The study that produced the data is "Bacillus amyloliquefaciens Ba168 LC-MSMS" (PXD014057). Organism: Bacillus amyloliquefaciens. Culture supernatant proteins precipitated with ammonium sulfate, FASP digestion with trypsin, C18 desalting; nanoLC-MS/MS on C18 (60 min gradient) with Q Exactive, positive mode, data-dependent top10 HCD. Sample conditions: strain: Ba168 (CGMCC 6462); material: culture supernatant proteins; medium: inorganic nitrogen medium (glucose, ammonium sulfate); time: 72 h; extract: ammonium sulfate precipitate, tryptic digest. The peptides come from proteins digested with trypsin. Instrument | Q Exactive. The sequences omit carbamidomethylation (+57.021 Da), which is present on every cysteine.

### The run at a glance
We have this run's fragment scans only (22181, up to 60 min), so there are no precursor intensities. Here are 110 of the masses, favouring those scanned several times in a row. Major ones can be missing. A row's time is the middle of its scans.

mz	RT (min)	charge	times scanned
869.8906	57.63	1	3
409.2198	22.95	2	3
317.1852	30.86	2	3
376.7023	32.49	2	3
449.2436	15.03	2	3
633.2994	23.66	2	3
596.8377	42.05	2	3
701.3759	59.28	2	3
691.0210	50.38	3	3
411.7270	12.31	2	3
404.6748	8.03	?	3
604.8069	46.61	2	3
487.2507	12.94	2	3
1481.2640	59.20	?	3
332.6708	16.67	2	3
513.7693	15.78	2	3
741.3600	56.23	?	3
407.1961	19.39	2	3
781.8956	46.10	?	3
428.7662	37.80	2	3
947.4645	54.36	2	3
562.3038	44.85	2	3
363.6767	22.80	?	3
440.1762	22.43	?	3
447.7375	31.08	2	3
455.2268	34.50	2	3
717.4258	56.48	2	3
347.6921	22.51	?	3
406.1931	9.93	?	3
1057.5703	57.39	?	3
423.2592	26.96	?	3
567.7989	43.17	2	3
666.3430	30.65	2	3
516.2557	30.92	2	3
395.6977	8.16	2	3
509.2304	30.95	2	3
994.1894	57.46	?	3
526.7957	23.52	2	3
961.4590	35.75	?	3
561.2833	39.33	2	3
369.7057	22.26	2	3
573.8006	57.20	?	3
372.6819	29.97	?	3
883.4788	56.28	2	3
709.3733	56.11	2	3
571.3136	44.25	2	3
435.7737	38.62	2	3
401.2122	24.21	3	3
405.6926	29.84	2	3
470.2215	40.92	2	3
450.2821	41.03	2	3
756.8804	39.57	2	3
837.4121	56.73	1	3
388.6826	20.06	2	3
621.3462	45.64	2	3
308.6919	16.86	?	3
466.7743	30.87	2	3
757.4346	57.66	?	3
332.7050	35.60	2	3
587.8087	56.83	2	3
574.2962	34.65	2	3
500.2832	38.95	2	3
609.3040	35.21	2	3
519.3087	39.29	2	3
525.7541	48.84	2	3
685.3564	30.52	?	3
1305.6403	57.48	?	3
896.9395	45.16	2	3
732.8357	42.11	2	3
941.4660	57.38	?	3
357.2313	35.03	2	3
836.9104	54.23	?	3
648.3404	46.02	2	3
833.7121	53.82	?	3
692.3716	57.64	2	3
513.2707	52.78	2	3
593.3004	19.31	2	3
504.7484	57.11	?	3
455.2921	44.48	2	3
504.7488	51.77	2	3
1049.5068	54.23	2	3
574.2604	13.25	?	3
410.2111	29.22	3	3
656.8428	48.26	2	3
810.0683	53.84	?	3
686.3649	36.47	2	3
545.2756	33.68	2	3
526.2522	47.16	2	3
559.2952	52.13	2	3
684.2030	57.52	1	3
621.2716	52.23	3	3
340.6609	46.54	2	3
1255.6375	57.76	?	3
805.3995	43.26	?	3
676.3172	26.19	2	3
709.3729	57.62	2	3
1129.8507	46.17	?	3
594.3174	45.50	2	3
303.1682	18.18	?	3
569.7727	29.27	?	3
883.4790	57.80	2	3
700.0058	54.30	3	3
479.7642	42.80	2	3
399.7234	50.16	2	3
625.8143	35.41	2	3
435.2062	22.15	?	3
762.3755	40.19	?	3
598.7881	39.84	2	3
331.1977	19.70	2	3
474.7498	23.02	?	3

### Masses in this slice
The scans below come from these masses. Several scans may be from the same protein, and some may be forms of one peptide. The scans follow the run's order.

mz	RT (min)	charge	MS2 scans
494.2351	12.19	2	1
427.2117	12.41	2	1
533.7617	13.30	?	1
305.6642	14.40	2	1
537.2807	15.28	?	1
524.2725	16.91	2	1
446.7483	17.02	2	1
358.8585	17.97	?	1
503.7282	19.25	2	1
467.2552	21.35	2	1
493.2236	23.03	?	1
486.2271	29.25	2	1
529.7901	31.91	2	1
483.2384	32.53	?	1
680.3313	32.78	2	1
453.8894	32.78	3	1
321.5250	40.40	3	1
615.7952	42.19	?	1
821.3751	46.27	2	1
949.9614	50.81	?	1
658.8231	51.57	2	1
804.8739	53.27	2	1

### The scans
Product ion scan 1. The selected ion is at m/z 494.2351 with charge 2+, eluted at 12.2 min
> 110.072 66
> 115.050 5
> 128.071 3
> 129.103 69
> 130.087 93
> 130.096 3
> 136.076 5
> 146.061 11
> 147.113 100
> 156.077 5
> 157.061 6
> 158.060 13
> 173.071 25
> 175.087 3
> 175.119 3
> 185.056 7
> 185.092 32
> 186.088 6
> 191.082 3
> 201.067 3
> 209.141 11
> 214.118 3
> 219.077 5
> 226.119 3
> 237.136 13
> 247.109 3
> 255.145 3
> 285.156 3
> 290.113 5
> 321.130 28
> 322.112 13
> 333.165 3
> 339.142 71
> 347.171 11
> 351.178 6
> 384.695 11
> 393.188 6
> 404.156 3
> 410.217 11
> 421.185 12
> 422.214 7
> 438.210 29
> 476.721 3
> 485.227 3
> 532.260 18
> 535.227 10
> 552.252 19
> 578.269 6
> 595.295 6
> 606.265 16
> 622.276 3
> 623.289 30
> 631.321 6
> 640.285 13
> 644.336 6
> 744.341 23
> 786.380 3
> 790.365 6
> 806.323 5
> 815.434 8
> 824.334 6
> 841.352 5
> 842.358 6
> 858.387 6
Peak annotations: no assignments
Best candidate: none found

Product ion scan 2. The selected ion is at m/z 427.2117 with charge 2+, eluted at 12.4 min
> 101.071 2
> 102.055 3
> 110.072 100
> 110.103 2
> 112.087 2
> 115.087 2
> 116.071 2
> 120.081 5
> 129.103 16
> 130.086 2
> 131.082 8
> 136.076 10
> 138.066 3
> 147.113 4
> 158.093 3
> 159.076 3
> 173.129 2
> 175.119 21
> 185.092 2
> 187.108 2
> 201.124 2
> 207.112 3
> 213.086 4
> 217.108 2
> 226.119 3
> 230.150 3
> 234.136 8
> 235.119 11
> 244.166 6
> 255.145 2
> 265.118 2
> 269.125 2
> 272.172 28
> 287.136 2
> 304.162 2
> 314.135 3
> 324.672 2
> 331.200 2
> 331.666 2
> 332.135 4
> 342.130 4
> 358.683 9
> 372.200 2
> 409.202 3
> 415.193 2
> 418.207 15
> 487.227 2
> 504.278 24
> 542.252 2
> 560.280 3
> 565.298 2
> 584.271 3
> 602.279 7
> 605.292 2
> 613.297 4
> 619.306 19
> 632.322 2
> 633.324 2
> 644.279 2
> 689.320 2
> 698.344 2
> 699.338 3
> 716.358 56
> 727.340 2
Peak annotations:
mz,ion
175.119,y1 +R
304.162,y2 +E
504.278,y4 +TV
619.306,y5 +D
716.358,y6 +P
358.683,y6(2+)
235.119,b2 +HP
158.093,y1-NH3
287.136,y2-NH3
602.279,y5-NH3
698.344,y6-H2O
699.338,y6-NH3
217.108,b2-H2O
332.135,b3-H2O
418.207,precursor-H2O(2+)
173.129,internal TV-CO
185.092,internal PD-CO
201.124,internal TV
213.086,internal PD
314.135,internal PDT
102.055,imm E
110.072,imm H
112.087,imm R-NH3
Best candidate: HPDTVER 0.99
Protein: Polysaccharide deacetylase family sporulation protein PdaB (pdaB, A0AAP4DK57)

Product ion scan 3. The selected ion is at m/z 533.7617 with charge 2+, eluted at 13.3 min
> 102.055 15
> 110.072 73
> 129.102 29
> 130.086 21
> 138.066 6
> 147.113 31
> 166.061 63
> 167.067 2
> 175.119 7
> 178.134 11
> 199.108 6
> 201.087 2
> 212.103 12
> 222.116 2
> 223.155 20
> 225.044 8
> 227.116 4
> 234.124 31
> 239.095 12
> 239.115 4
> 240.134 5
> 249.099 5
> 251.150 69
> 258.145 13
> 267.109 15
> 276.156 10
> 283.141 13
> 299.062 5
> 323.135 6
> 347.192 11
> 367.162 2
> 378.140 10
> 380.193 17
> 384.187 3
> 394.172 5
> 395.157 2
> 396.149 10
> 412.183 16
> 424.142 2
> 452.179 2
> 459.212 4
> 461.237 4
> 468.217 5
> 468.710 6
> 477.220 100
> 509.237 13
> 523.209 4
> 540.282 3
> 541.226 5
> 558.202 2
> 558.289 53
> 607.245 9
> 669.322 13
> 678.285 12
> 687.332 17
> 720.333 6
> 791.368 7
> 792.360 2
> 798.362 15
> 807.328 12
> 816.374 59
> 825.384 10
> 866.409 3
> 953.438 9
Peak annotations:
mz,ion
147.113,y1 +K
276.156,y2 +E
347.192,y3 +A
461.237,y4 +N
558.289,y5 +P
687.332,y6 +E
816.374,y7 +E
953.438,y8 +H
477.220,y8(2+)
251.150,b2 +IH
380.193,b3 +E
509.237,b4 +E
720.333,b6 +PN
791.368,b7 +A
129.102,y1-H2O
130.086,y1-NH3
258.145,y2-H2O
222.116,y4-H2O(2+)
540.282,y5-H2O
669.322,y6-H2O
798.362,y7-H2O
468.217,y8-H2O(2+)
468.710,y8-NH3(2+)
223.155,a2
201.087,internal AE
212.103,internal PN
239.115,internal HE-CO
249.099,internal HE-H2O
267.109,internal HE
283.141,internal PNA
378.140,internal HEE-H2O
396.149,internal HEE
412.183,internal EPNA
102.055,imm E
110.072,imm H
Best candidate: IHEEPNAEK 0.99
Protein: Ribonuclease R (rnr, A0AAP3YH54)

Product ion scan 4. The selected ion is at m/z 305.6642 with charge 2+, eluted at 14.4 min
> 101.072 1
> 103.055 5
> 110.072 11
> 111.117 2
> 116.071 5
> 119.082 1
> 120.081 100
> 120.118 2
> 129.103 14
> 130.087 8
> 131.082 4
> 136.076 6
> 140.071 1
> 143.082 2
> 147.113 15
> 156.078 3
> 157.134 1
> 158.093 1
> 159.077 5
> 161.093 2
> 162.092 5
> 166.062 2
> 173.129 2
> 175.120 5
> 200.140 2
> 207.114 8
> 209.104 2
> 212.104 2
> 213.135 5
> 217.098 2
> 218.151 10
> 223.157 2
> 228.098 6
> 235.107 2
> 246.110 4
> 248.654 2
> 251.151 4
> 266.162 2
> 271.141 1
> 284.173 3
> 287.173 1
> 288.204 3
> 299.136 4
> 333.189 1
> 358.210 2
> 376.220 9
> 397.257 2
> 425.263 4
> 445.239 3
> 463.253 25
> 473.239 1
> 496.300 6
Peak annotations: no assignments
Best candidate: no confident match

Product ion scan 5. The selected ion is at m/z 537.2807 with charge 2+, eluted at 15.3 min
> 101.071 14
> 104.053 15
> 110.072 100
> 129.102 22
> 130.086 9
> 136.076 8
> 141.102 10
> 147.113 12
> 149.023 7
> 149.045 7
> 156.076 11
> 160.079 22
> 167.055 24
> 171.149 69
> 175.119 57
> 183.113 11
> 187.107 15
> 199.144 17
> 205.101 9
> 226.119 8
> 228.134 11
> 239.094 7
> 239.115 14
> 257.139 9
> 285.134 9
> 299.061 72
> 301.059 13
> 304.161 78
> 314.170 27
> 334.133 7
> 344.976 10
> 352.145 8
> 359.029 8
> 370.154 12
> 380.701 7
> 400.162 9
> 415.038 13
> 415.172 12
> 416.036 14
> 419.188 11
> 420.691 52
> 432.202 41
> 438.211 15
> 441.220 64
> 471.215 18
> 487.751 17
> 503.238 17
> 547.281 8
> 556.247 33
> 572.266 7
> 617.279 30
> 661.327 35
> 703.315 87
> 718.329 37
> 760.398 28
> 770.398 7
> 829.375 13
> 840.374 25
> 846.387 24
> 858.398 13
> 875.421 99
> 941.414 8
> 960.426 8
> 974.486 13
Peak annotations:
mz,ion
175.119,y1 +R
304.161,y2 +E
419.188,y3 +D
547.281,y4 +K
661.327,y5 +N
760.398,y6 +V
380.701,y6(2+)
875.421,y7 +D
438.211,y7(2+)
974.486,y8 +V
487.751,y8(2+)
199.144,b2 +VV
314.170,b3 +D
770.398,b7
858.398,y7-NH3
441.220,b8-H2O(2+)
171.149,a2
Best candidate: VVDVNKDER 0.99
Protein: Ribonuclease R (rnr, A0AAP3YH54)

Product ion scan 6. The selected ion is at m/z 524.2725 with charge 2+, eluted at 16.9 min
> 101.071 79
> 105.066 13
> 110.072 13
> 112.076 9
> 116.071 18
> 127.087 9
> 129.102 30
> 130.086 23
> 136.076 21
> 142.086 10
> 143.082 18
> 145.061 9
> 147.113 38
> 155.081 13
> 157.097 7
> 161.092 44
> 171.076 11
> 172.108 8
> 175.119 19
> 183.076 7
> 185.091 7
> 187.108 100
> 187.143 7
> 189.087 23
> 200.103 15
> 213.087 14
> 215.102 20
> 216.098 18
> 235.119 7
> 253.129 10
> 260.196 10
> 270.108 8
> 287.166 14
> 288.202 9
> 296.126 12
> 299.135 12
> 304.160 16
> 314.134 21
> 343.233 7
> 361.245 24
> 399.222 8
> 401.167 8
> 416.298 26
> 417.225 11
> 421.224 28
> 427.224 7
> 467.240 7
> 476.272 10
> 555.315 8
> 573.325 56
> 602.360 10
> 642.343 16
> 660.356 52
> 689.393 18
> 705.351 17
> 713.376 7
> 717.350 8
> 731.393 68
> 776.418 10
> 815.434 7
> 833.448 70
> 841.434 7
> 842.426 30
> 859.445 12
Peak annotations:
mz,ion
147.113,y1 +K
260.196,y2 +I
361.245,y3 +T
476.272,y4 +D
573.325,y5 +P
287.166,y5(2+)
660.356,y6 +S
731.393,y7 +A
859.445,y8 +Q
189.087,b2 +TS
129.102,y1-H2O
130.086,y1-NH3
343.233,y3-H2O
555.315,y5-H2O
642.343,y6-H2O
713.376,y7-H2O
841.434,y8-H2O
842.426,y8-NH3
421.224,y8-H2O(2+)
171.076,b2-H2O
299.135,b3-H2O
161.092,a2
296.126,internal PDT-H2O
314.134,internal PDT
401.167,internal SPDT
101.071,imm Q
Best candidate: TSQASPDTIK 0.90
Protein: DegV family protein (PV946_11020, A0AAP3YFT3)

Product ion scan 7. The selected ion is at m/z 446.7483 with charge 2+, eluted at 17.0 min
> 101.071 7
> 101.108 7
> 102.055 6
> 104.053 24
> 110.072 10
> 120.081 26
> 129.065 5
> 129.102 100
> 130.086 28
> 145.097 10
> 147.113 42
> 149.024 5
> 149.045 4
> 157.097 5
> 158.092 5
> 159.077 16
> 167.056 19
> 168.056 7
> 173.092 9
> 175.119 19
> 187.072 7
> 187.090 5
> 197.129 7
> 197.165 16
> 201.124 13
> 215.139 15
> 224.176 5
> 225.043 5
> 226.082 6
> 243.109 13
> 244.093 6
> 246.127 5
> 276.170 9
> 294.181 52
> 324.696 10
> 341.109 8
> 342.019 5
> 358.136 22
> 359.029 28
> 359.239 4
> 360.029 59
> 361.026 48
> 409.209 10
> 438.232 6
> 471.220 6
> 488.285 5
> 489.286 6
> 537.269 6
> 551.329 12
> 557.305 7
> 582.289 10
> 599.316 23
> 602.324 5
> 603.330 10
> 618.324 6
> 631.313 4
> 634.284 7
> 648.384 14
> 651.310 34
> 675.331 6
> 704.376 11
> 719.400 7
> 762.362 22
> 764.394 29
Peak annotations:
mz,ion
147.113,y1 +K
294.181,y2 +F
409.209,y3 +D
537.269,y4 +Q
651.310,y5 +N
764.394,y6 +I
599.316,b5
129.102,y1-H2O
130.086,y1-NH3
276.170,y2-H2O
634.284,y5-NH3
224.176,b2-H2O
582.289,b5-NH3
101.108,a1
438.232,precursor-NH3(2+)
358.136,internal NQD
471.220,internal INQD
101.071,imm Q
120.081,imm F
Best candidate: KINQDFK 0.99
Protein: DUF3298 and DUF4163 domain-containing protein (PV946_07605, A0AAP3YEC1)

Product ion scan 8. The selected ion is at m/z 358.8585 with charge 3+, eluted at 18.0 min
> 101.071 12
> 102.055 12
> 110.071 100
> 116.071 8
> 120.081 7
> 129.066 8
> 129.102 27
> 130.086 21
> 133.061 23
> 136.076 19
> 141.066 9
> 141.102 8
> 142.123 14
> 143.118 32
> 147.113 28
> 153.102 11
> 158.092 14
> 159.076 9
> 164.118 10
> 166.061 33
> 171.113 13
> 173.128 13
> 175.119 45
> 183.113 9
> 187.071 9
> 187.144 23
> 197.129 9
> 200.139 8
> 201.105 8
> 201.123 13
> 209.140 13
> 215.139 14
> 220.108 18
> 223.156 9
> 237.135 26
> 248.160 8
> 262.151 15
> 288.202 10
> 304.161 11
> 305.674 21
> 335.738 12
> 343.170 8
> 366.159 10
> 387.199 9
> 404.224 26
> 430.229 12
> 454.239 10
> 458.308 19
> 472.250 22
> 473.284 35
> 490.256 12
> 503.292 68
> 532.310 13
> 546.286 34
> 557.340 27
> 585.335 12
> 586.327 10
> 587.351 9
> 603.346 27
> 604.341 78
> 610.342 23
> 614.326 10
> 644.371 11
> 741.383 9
Peak annotations:
mz,ion
175.119,y1 +R
473.284,y5
610.342,y6 +H
305.674,y6(2+)
741.383,y7 +M
237.135,b2 +VH
158.092,y1-NH3
343.170,y4-NH3
209.140,a2
366.159,internal HPM
110.071,imm H
Best candidate: VHPMHIGGAR 0.99
Protein: UPF0173 metal-dependent hydrolase BKP66_11145 (BKP66_11145, A0AAP7N7F2)

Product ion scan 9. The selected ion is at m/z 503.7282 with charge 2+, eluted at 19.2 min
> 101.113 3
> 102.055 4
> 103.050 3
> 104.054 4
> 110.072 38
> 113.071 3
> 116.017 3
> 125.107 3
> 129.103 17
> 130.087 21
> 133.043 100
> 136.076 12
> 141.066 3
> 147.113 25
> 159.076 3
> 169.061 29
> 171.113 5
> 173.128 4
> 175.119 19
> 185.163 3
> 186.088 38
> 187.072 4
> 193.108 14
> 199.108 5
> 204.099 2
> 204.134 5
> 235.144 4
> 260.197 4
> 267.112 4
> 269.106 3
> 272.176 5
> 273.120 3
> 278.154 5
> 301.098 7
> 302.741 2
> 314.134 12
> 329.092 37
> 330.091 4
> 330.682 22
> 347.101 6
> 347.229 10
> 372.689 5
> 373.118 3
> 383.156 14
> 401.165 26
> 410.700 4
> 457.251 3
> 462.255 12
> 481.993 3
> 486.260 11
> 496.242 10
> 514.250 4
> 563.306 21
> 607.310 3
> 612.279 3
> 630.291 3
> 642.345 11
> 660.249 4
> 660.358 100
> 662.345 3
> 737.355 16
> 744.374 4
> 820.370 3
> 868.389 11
Peak annotations:
mz,ion
147.113,y1 +K
260.197,y2 +I
347.229,y3 +S
462.255,y4 +D
563.306,y5 +T
660.358,y6 +P
330.682,y6(2+)
410.700,y7(2+) +C
187.072,b2 +EG
347.101,b3 +C
129.103,y1-H2O
130.087,y1-NH3
642.345,y6-H2O
169.061,b2-H2O
329.092,b3-H2O
102.055,a1
159.076,a2
171.113,internal PT-CO
199.108,internal PT
314.134,internal PTD
401.165,internal PTDS
514.250,internal PTDSI
133.043,imm C(cam)
Best candidate: EGCPTDSIK 0.99
Protein: Ferredoxin (BKP66_13965, A0A0D7XRP2)

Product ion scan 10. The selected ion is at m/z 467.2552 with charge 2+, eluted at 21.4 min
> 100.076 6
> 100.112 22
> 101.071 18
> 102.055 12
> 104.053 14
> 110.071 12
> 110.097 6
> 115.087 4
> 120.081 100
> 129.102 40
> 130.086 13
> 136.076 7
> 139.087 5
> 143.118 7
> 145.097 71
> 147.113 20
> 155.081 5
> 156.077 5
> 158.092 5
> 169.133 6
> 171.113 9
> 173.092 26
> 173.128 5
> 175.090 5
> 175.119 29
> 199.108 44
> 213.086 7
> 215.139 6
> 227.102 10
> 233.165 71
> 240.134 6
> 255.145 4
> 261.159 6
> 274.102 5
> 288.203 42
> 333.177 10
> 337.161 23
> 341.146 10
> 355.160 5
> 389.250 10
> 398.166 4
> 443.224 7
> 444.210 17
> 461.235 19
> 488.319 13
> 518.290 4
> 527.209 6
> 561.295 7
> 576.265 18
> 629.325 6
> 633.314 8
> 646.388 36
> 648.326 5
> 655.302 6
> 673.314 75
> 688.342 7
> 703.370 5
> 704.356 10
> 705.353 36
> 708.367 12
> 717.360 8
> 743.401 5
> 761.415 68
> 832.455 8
Peak annotations:
mz,ion
175.119,y1 +R
389.250,y3 +LT
488.319,y4 +V
646.388,y6 +GT
761.415,y7 +D
832.455,y8 +A
173.092,b2 +TA
158.092,y1-NH3
743.401,y7-H2O
155.081,b2-H2O
145.097,a2
274.102,internal DGT
Best candidate: TADGTVLTR 0.99
Protein: GTPase HflX (hflX, A0AAP4DJW2)

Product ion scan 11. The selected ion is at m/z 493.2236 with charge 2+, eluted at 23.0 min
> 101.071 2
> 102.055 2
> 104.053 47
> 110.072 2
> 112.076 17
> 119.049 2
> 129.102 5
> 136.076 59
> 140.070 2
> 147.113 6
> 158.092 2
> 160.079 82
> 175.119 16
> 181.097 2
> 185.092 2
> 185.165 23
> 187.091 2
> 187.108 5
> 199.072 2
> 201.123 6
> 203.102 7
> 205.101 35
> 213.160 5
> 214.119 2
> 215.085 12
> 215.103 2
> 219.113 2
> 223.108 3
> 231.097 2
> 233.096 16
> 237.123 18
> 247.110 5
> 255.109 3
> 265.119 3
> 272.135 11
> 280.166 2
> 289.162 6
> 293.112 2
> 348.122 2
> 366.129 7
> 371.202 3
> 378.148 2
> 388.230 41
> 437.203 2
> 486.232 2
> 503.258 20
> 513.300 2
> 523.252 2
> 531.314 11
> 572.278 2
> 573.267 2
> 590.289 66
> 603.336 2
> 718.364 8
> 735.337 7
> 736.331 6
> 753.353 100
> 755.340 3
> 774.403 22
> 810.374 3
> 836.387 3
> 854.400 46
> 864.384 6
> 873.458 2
Peak annotations:
mz,ion
175.119,y1 +R
289.162,y2 +N
388.230,y3 +V
503.258,y4 +D
590.289,y5 +S
753.353,y6 +Y
854.400,y7 +T
233.096,b2 +MT
158.092,y1-NH3
272.135,y2-NH3
371.202,y3-NH3
486.232,y4-NH3
572.278,y5-H2O
573.267,y5-NH3
735.337,y6-H2O
736.331,y6-NH3
836.387,y7-H2O
215.085,b2-H2O
378.148,b3-H2O
205.101,a2
187.108,internal DV-CO
214.119,internal VN
215.103,internal DV
237.123,internal TY-CO
247.110,internal TY-H2O
265.119,internal TY
348.122,internal YSD-H2O
366.129,internal YSD
104.053,imm M
136.076,imm Y
Best candidate: MTYSDVNR 0.99
Protein: Ribonuclease R (rnr, A0AAP3YH54)

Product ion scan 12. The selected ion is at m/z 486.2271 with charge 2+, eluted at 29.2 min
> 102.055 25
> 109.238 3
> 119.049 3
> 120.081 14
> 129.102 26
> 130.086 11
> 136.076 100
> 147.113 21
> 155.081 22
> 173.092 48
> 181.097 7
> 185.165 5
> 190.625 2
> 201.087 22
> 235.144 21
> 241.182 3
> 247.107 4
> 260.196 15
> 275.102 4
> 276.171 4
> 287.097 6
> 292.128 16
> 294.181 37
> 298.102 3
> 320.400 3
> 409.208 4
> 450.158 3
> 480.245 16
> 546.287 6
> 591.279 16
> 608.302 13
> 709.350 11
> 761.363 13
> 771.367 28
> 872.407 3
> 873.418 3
Peak annotations:
mz,ion
147.113,y1 +K
294.181,y2 +F
409.208,y3 +D
480.245,y4 +A
608.302,y5 +Q
771.367,y6 +Y
201.087,b2 +AE
129.102,y1-H2O
130.086,y1-NH3
276.171,y2-H2O
591.279,y5-NH3
173.092,a2
292.128,internal YQ
102.055,imm E
120.081,imm F
136.076,imm Y
Best candidate: AEYQADFK 0.99
Protein: DUF3298 and DUF4163 domain-containing protein (PV946_07605, A0AAP3YEC1)

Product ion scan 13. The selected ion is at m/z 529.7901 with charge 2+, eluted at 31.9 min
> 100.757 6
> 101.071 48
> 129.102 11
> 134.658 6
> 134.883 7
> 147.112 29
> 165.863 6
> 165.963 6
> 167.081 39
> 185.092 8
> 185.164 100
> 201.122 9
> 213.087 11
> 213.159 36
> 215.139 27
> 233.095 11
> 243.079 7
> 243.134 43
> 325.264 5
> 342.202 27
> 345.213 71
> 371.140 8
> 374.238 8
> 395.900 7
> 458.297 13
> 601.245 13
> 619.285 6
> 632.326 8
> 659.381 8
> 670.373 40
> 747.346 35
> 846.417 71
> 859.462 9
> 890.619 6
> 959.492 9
Peak annotations:
mz,ion
147.112,y1 +K
374.238,y4 +GAV
632.326,y6 +EE
747.346,y7 +D
846.417,y8 +V
959.492,y9 +L
213.159,b2 +VL
129.102,y1-H2O
185.164,a2
Best candidate: VLVDEEGAVK 0.99
Protein: Ribonuclease R (rnr, A0AAP3YH54)

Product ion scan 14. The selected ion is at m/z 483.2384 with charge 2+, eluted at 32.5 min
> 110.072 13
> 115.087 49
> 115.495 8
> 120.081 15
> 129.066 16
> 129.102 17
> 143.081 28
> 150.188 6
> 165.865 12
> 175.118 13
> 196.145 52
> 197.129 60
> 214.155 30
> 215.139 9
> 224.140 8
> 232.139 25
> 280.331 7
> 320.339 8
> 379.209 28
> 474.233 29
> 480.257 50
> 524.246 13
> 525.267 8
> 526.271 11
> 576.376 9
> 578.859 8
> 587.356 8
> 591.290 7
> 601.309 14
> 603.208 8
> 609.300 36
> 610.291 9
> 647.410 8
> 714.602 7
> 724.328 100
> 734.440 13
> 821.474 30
Peak annotations:
mz,ion
175.118,y1 +R
232.139,y2 +G
379.209,y3 +F
480.257,y4 +T
609.300,y5 +E
724.328,y6 +D
591.290,y5-H2O
224.140,b2-H2O
214.155,a2
474.233,precursor-H2O(2+)
120.081,imm F
Best candidate: QIDETFGR 0.99
Protein: Enoyl-[acyl-carrier-protein] reductase FabL (fabL, A0A9Q3QM83)

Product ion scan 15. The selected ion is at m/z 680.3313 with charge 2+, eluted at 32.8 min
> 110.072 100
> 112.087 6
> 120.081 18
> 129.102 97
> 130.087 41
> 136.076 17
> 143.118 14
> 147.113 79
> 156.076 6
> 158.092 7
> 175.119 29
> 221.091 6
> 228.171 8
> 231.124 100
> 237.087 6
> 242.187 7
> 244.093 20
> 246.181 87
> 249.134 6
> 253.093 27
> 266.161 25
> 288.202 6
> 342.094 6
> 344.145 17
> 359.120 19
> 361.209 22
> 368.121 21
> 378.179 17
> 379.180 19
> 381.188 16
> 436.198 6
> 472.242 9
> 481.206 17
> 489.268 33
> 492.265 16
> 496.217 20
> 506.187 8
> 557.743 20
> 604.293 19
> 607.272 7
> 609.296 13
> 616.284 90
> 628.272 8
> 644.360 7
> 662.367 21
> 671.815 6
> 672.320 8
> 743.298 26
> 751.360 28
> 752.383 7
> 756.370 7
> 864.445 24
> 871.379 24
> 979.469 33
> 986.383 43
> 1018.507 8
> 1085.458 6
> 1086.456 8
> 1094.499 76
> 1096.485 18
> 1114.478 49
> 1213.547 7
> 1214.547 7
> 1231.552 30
Peak annotations:
mz,ion
147.113,y1 +K
246.181,y2 +V
361.209,y3 +D
489.268,y4 +Q
604.293,y5 +D
751.360,y6 +F
864.445,y7 +L
979.469,y8 +D
1094.499,y9 +D
1231.552,y10 +H
616.284,y10(2+)
266.161,b2 +KH
381.188,b3 +D
496.217,b4 +D
609.296,b5 +L
756.370,b6 +F
436.198,b7(2+) +D
1114.478,b9 +QD
557.743,b9(2+)
1213.547,b10 +V
607.272,b10(2+)
129.102,y1-H2O
130.087,y1-NH3
228.171,y2-H2O
472.242,y4-NH3
1214.547,y10-NH3
249.134,b2-NH3
1096.485,b9-H2O
671.815,precursor-NH3(2+)
244.093,internal DQ
253.093,internal HD
344.145,internal DDL
359.120,internal DQD
368.121,internal HDD
481.206,internal HDDL
506.187,internal FDQD
110.072,imm H
120.081,imm F
672.320,precursor-NH3(2+) 13C
Best candidate: KHDDLFDQDVK 0.99
Protein: DUF3298 and DUF4163 domain-containing protein (PV946_07605, A0AAP3YEC1)

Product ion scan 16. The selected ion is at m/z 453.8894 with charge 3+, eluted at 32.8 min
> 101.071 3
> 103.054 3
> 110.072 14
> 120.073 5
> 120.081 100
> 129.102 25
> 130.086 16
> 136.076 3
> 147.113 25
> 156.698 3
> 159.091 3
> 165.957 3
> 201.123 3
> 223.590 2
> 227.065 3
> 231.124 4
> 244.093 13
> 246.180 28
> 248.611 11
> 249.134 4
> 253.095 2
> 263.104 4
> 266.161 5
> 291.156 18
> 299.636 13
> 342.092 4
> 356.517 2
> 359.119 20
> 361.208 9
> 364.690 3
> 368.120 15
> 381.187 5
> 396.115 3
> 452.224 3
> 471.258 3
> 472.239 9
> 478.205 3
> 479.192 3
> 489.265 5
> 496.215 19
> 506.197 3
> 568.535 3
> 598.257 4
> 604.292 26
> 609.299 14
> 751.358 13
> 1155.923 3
The same neutral mass as scan 15, in a different charge state and at about the same time. Shared peaks include that scan's b4, b5, y1, y2, y3, y4, y5 and y6.
Peak annotations:
mz,ion
147.113,y1 +K
246.180,y2 +V
361.208,y3 +D
489.265,y4 +Q
604.292,y5 +D
751.358,y6 +F
266.161,b2 +KH
381.187,b3 +D
496.215,b4 +D
248.611,b4(2+)
609.299,b5 +L
129.102,y1-H2O
130.086,y1-NH3
471.258,y4-H2O
472.239,y4-NH3
249.134,b2-NH3
478.205,b4-H2O
479.192,b4-NH3
244.093,internal DQ
253.095,internal HD
263.104,internal FD
359.119,internal DQD
368.120,internal HDD
101.071,imm Q
110.072,imm H
120.081,imm F
Best candidate: KHDDLFDQDVK 0.99
Protein: DUF3298 and DUF4163 domain-containing protein (PV946_07605, A0AAP3YEC1)

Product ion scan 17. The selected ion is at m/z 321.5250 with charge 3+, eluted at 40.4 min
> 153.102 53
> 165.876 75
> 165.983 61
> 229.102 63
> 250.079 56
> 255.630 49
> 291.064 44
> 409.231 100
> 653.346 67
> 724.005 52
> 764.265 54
Peak annotations:
mz,ion
409.231,y3 +PHR
653.346,y5 +MI
Best candidate: VIPMIPHR 0.90
Protein: Ribonuclease R (rnr, A0AAP3YH54)

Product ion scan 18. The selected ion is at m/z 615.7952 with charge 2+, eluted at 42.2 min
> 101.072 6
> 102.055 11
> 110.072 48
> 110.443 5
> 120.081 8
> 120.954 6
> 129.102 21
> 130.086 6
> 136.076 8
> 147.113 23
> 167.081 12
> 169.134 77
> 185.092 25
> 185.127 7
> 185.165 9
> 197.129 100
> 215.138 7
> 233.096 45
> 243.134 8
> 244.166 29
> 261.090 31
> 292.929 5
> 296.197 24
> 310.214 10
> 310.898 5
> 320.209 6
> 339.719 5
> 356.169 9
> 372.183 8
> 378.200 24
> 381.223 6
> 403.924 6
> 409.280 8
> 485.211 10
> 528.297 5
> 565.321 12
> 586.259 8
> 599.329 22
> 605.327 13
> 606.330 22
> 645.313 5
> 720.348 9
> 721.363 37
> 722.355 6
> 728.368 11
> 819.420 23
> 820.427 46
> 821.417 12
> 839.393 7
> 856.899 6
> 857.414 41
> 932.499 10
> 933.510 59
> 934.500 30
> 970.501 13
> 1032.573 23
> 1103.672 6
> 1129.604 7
Peak annotations:
mz,ion
147.113,y1 +K
244.166,y2 +P
381.223,y3 +H
528.297,y4 +F
599.329,y5 +A
728.368,y6 +E
857.414,y7 +E
970.501,y8 +I
261.090,b2 +EM
129.102,y1-H2O
130.086,y1-NH3
356.169,b3-H2O
485.211,b4-H2O
102.055,a1
233.096,a2
110.072,imm H
120.081,imm F
Best candidate: EMIEEAFHPK 0.99
Protein: DegV family protein (PV946_11020, A0AAP3YFT3)
Likely interfering peptide: VPVIVDAGVGSSK [z=2] - b2 197.129, b3 296.197, y4 378.200, b4 409.280, y7 605.327, y8 720.348, y9 819.420, y10 932.499

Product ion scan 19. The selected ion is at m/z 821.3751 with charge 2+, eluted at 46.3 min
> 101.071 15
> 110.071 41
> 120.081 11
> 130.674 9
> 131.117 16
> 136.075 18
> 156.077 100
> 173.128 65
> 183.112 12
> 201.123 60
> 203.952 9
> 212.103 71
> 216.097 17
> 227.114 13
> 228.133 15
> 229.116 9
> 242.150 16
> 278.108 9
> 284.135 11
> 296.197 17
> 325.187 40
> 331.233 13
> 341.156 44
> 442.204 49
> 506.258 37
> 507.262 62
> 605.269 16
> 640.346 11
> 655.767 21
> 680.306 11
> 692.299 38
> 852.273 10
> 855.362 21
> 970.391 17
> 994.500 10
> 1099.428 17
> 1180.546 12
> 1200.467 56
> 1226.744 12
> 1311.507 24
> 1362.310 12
Peak annotations:
mz,ion
156.077,y1 +H
227.114,y2 +A
284.135,y3 +G
341.156,y4 +G
442.204,y5 +T
605.269,y6 +Y
692.299,y7 +S
855.362,y8 +Y
970.391,y9 +D
1099.428,y10 +E
201.123,b2 +LS
1311.507,y12-NH3
655.767,y12-H2O(2+)
183.112,b2-H2O
296.197,b3-H2O
173.128,a2
216.097,internal TGG
242.150,internal IQ
101.071,imm Q
110.071,imm H
136.075,imm Y
Best candidate: LSIQTEDYSYTGGAH 0.99
Protein: DUF3298 and DUF4163 domain-containing protein (PV946_07605, A0AAP3YEC1)

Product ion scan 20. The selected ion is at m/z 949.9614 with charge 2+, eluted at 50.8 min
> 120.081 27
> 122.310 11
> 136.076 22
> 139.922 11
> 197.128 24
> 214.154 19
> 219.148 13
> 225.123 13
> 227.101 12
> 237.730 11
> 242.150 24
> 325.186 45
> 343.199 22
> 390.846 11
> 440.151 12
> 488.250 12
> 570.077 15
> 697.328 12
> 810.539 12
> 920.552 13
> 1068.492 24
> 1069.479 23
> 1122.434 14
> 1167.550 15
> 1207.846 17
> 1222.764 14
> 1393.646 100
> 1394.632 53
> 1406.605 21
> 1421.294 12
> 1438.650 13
Peak annotations:
mz,ion
1068.492,y10
1167.550,y11 +V
1393.646,y13 +PE
697.328,y13(2+)
242.150,b2 +QL
343.199,b3 +T
225.123,b2-NH3
325.186,b3-H2O
488.250,b4-H2O
214.154,a2
227.101,internal PE
120.081,imm F
136.076,imm Y
Best candidate: QLTYPEVTNTGNASFEK 0.90
Protein: DUF3298 and DUF4163 domain-containing protein (PV946_07605, A0AAP3YEC1)

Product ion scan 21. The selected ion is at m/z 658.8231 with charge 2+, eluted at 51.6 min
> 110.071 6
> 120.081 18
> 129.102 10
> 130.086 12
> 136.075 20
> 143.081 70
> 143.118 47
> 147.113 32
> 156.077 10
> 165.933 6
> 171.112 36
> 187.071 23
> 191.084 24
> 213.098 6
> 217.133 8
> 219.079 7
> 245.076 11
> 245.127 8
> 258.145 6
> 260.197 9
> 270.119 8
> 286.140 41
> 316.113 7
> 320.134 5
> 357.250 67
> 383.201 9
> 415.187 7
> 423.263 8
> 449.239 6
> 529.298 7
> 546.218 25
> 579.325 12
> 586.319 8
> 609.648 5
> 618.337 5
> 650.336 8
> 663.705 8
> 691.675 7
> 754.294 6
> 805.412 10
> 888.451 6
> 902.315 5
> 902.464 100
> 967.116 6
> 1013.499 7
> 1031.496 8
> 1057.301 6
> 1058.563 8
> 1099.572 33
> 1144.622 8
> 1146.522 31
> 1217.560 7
Peak annotations:
mz,ion
147.113,y1 +K
260.197,y2 +L
357.250,y3 +P
529.298,y5 +GD
805.412,y7 +FE
902.464,y8 +P
1031.496,y9 +E
1146.522,y10 +D
1217.560,y11 +A
171.112,b2 +VA
286.140,b3 +D
415.187,b4 +E
129.102,y1-H2O
130.086,y1-NH3
1013.499,y9-H2O
143.118,a2
258.145,a3
187.071,internal AD
217.133,internal PF-CO
245.076,internal DE
245.127,internal PF
316.113,internal ADE
546.218,internal PFEGD
120.081,imm F
Best candidate: VADEPFEGDPLK 0.99
Protein: Ferredoxin (BKP66_13965, A0A0D7XRP2)

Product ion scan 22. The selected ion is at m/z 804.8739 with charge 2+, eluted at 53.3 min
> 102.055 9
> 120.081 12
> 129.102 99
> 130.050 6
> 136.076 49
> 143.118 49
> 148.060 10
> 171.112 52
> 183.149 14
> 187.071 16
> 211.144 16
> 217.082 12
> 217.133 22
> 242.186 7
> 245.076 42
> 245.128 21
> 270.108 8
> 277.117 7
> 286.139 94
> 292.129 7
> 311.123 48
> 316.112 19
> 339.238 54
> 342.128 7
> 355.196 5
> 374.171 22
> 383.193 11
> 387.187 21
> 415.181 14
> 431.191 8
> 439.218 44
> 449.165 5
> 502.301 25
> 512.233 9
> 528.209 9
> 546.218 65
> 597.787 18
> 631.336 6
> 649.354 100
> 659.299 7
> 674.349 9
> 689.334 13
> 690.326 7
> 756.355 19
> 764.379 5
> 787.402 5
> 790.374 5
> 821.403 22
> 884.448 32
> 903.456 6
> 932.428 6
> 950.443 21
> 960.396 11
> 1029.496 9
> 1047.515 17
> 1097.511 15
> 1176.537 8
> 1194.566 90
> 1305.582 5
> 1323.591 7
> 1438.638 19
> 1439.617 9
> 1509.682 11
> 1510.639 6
Compared with scan 21, the neutral mass is about 292.10 Da heavier. The peaks in common include scan 21's b2, b3 and b4. Moved by the same mass: scan 21's y1 to 439.218 (y3 here), y3 to 649.354 (y5 here), y5 to 821.403 (y7 here), y7 to 1097.511 (y9 here), y8 to 1194.566 (y10 here).
Peak annotations:
mz,ion
148.060,y1 +E
311.123,y2 +Y
439.218,y3 +K
649.354,y5 +PL
764.379,y6 +D
821.403,y7 +G
950.443,y8 +E
1097.511,y9 +F
1194.566,y10 +P
597.787,y10(2+)
1438.638,y12 +DE
1509.682,y13 +A
171.112,b2 +VA
286.139,b3 +D
415.181,b4 +E
512.233,b5 +P
659.299,b6 +F
960.396,b9 +EGD
130.050,y1-H2O
932.428,y8-H2O
143.118,a2
387.187,a4
183.149,internal PL-CO
187.071,internal AD
211.144,internal PL
217.082,internal DE-CO
217.133,internal PF-CO
242.186,internal LK
245.076,internal DE
245.128,internal PF
270.108,internal GDP
277.117,internal FE
316.112,internal ADE
339.238,internal PLK
342.128,internal DEP
374.171,internal EPF
383.193,internal GDPL
431.191,internal PFEG
449.165,internal FEGD
502.301,internal PLKY
546.218,internal PFEGD
102.055,imm E
120.081,imm F
136.076,imm Y
Best candidate: VADEPFEGDPLKYE 0.99
Protein: Ferredoxin (BKP66_13965, A0A0D7XRP2)

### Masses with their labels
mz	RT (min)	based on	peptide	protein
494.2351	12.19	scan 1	not assigned	-
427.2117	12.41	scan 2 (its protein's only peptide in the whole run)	HPDTVER	pdaB (rests on one peptide)
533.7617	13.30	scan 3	IHEEPNAEK	rnr
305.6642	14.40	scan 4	not assigned	-
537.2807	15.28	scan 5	VVDVNKDER	rnr
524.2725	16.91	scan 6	TSQASPDTIK	DegV family protein (A0AAP3YFT3)
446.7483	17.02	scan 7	KINQDFK	DUF3298 and DUF4163 domain-containing protein (A0AAP3YEC1)
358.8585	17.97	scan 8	VHPMHIGGAR	UPF0173 metal-dependent hydrolase BKP66_11145 (A0AAP7N7F2)
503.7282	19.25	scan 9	EGCPTDSIK	Ferredoxin (A0A0D7XRP2)
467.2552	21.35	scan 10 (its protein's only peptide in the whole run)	TADGTVLTR	hflX (rests on one peptide)
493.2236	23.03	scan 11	MTYSDVNR	rnr
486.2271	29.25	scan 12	AEYQADFK	DUF3298 and DUF4163 domain-containing protein (A0AAP3YEC1)
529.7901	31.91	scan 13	VLVDEEGAVK	rnr
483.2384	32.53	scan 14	QIDETFGR	fabL
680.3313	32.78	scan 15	KHDDLFDQDVK	DUF3298 and DUF4163 domain-containing protein (A0AAP3YEC1)
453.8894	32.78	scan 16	KHDDLFDQDVK	DUF3298 and DUF4163 domain-containing protein (A0AAP3YEC1)
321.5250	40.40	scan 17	VIPMIPHR	rnr
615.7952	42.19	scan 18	EMIEEAFHPK	DegV family protein (A0AAP3YFT3)
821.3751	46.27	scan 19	LSIQTEDYSYTGGAH	DUF3298 and DUF4163 domain-containing protein (A0AAP3YEC1)
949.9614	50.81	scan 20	QLTYPEVTNTGNASFEK	DUF3298 and DUF4163 domain-containing protein (A0AAP3YEC1)
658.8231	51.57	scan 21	VADEPFEGDPLK	Ferredoxin (A0A0D7XRP2)
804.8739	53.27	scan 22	VADEPFEGDPLKYE	Ferredoxin (A0A0D7XRP2)

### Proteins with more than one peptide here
- Scans 3, 5, 11, 13 and 17: 5 peptides of Ribonuclease R (rnr, A0AAP3YH54). These scans cover residues 317-324, 369-376, 425-434, 474-482 and 693-701 of its 777 residues.
- Scans 6 and 18: 2 peptides of DegV family protein (PV946_11020, A0AAP3YFT3). These scans cover residues 60-69 and 247-256 of its 283 residues.
- Scans 7, 12, 15, 16, 19 and 20: 5 peptides of DUF3298 and DUF4163 domain-containing protein (PV946_07605, A0AAP3YEC1). These scans cover residues 48-71, 95-102, 111-125 and 168-178 of its 224 residues.
- Scans 9, 21 and 22: 3 peptides of Ferredoxin (BKP66_13965, A0A0D7XRP2). These scans cover residues 60-82 of its 82 residues.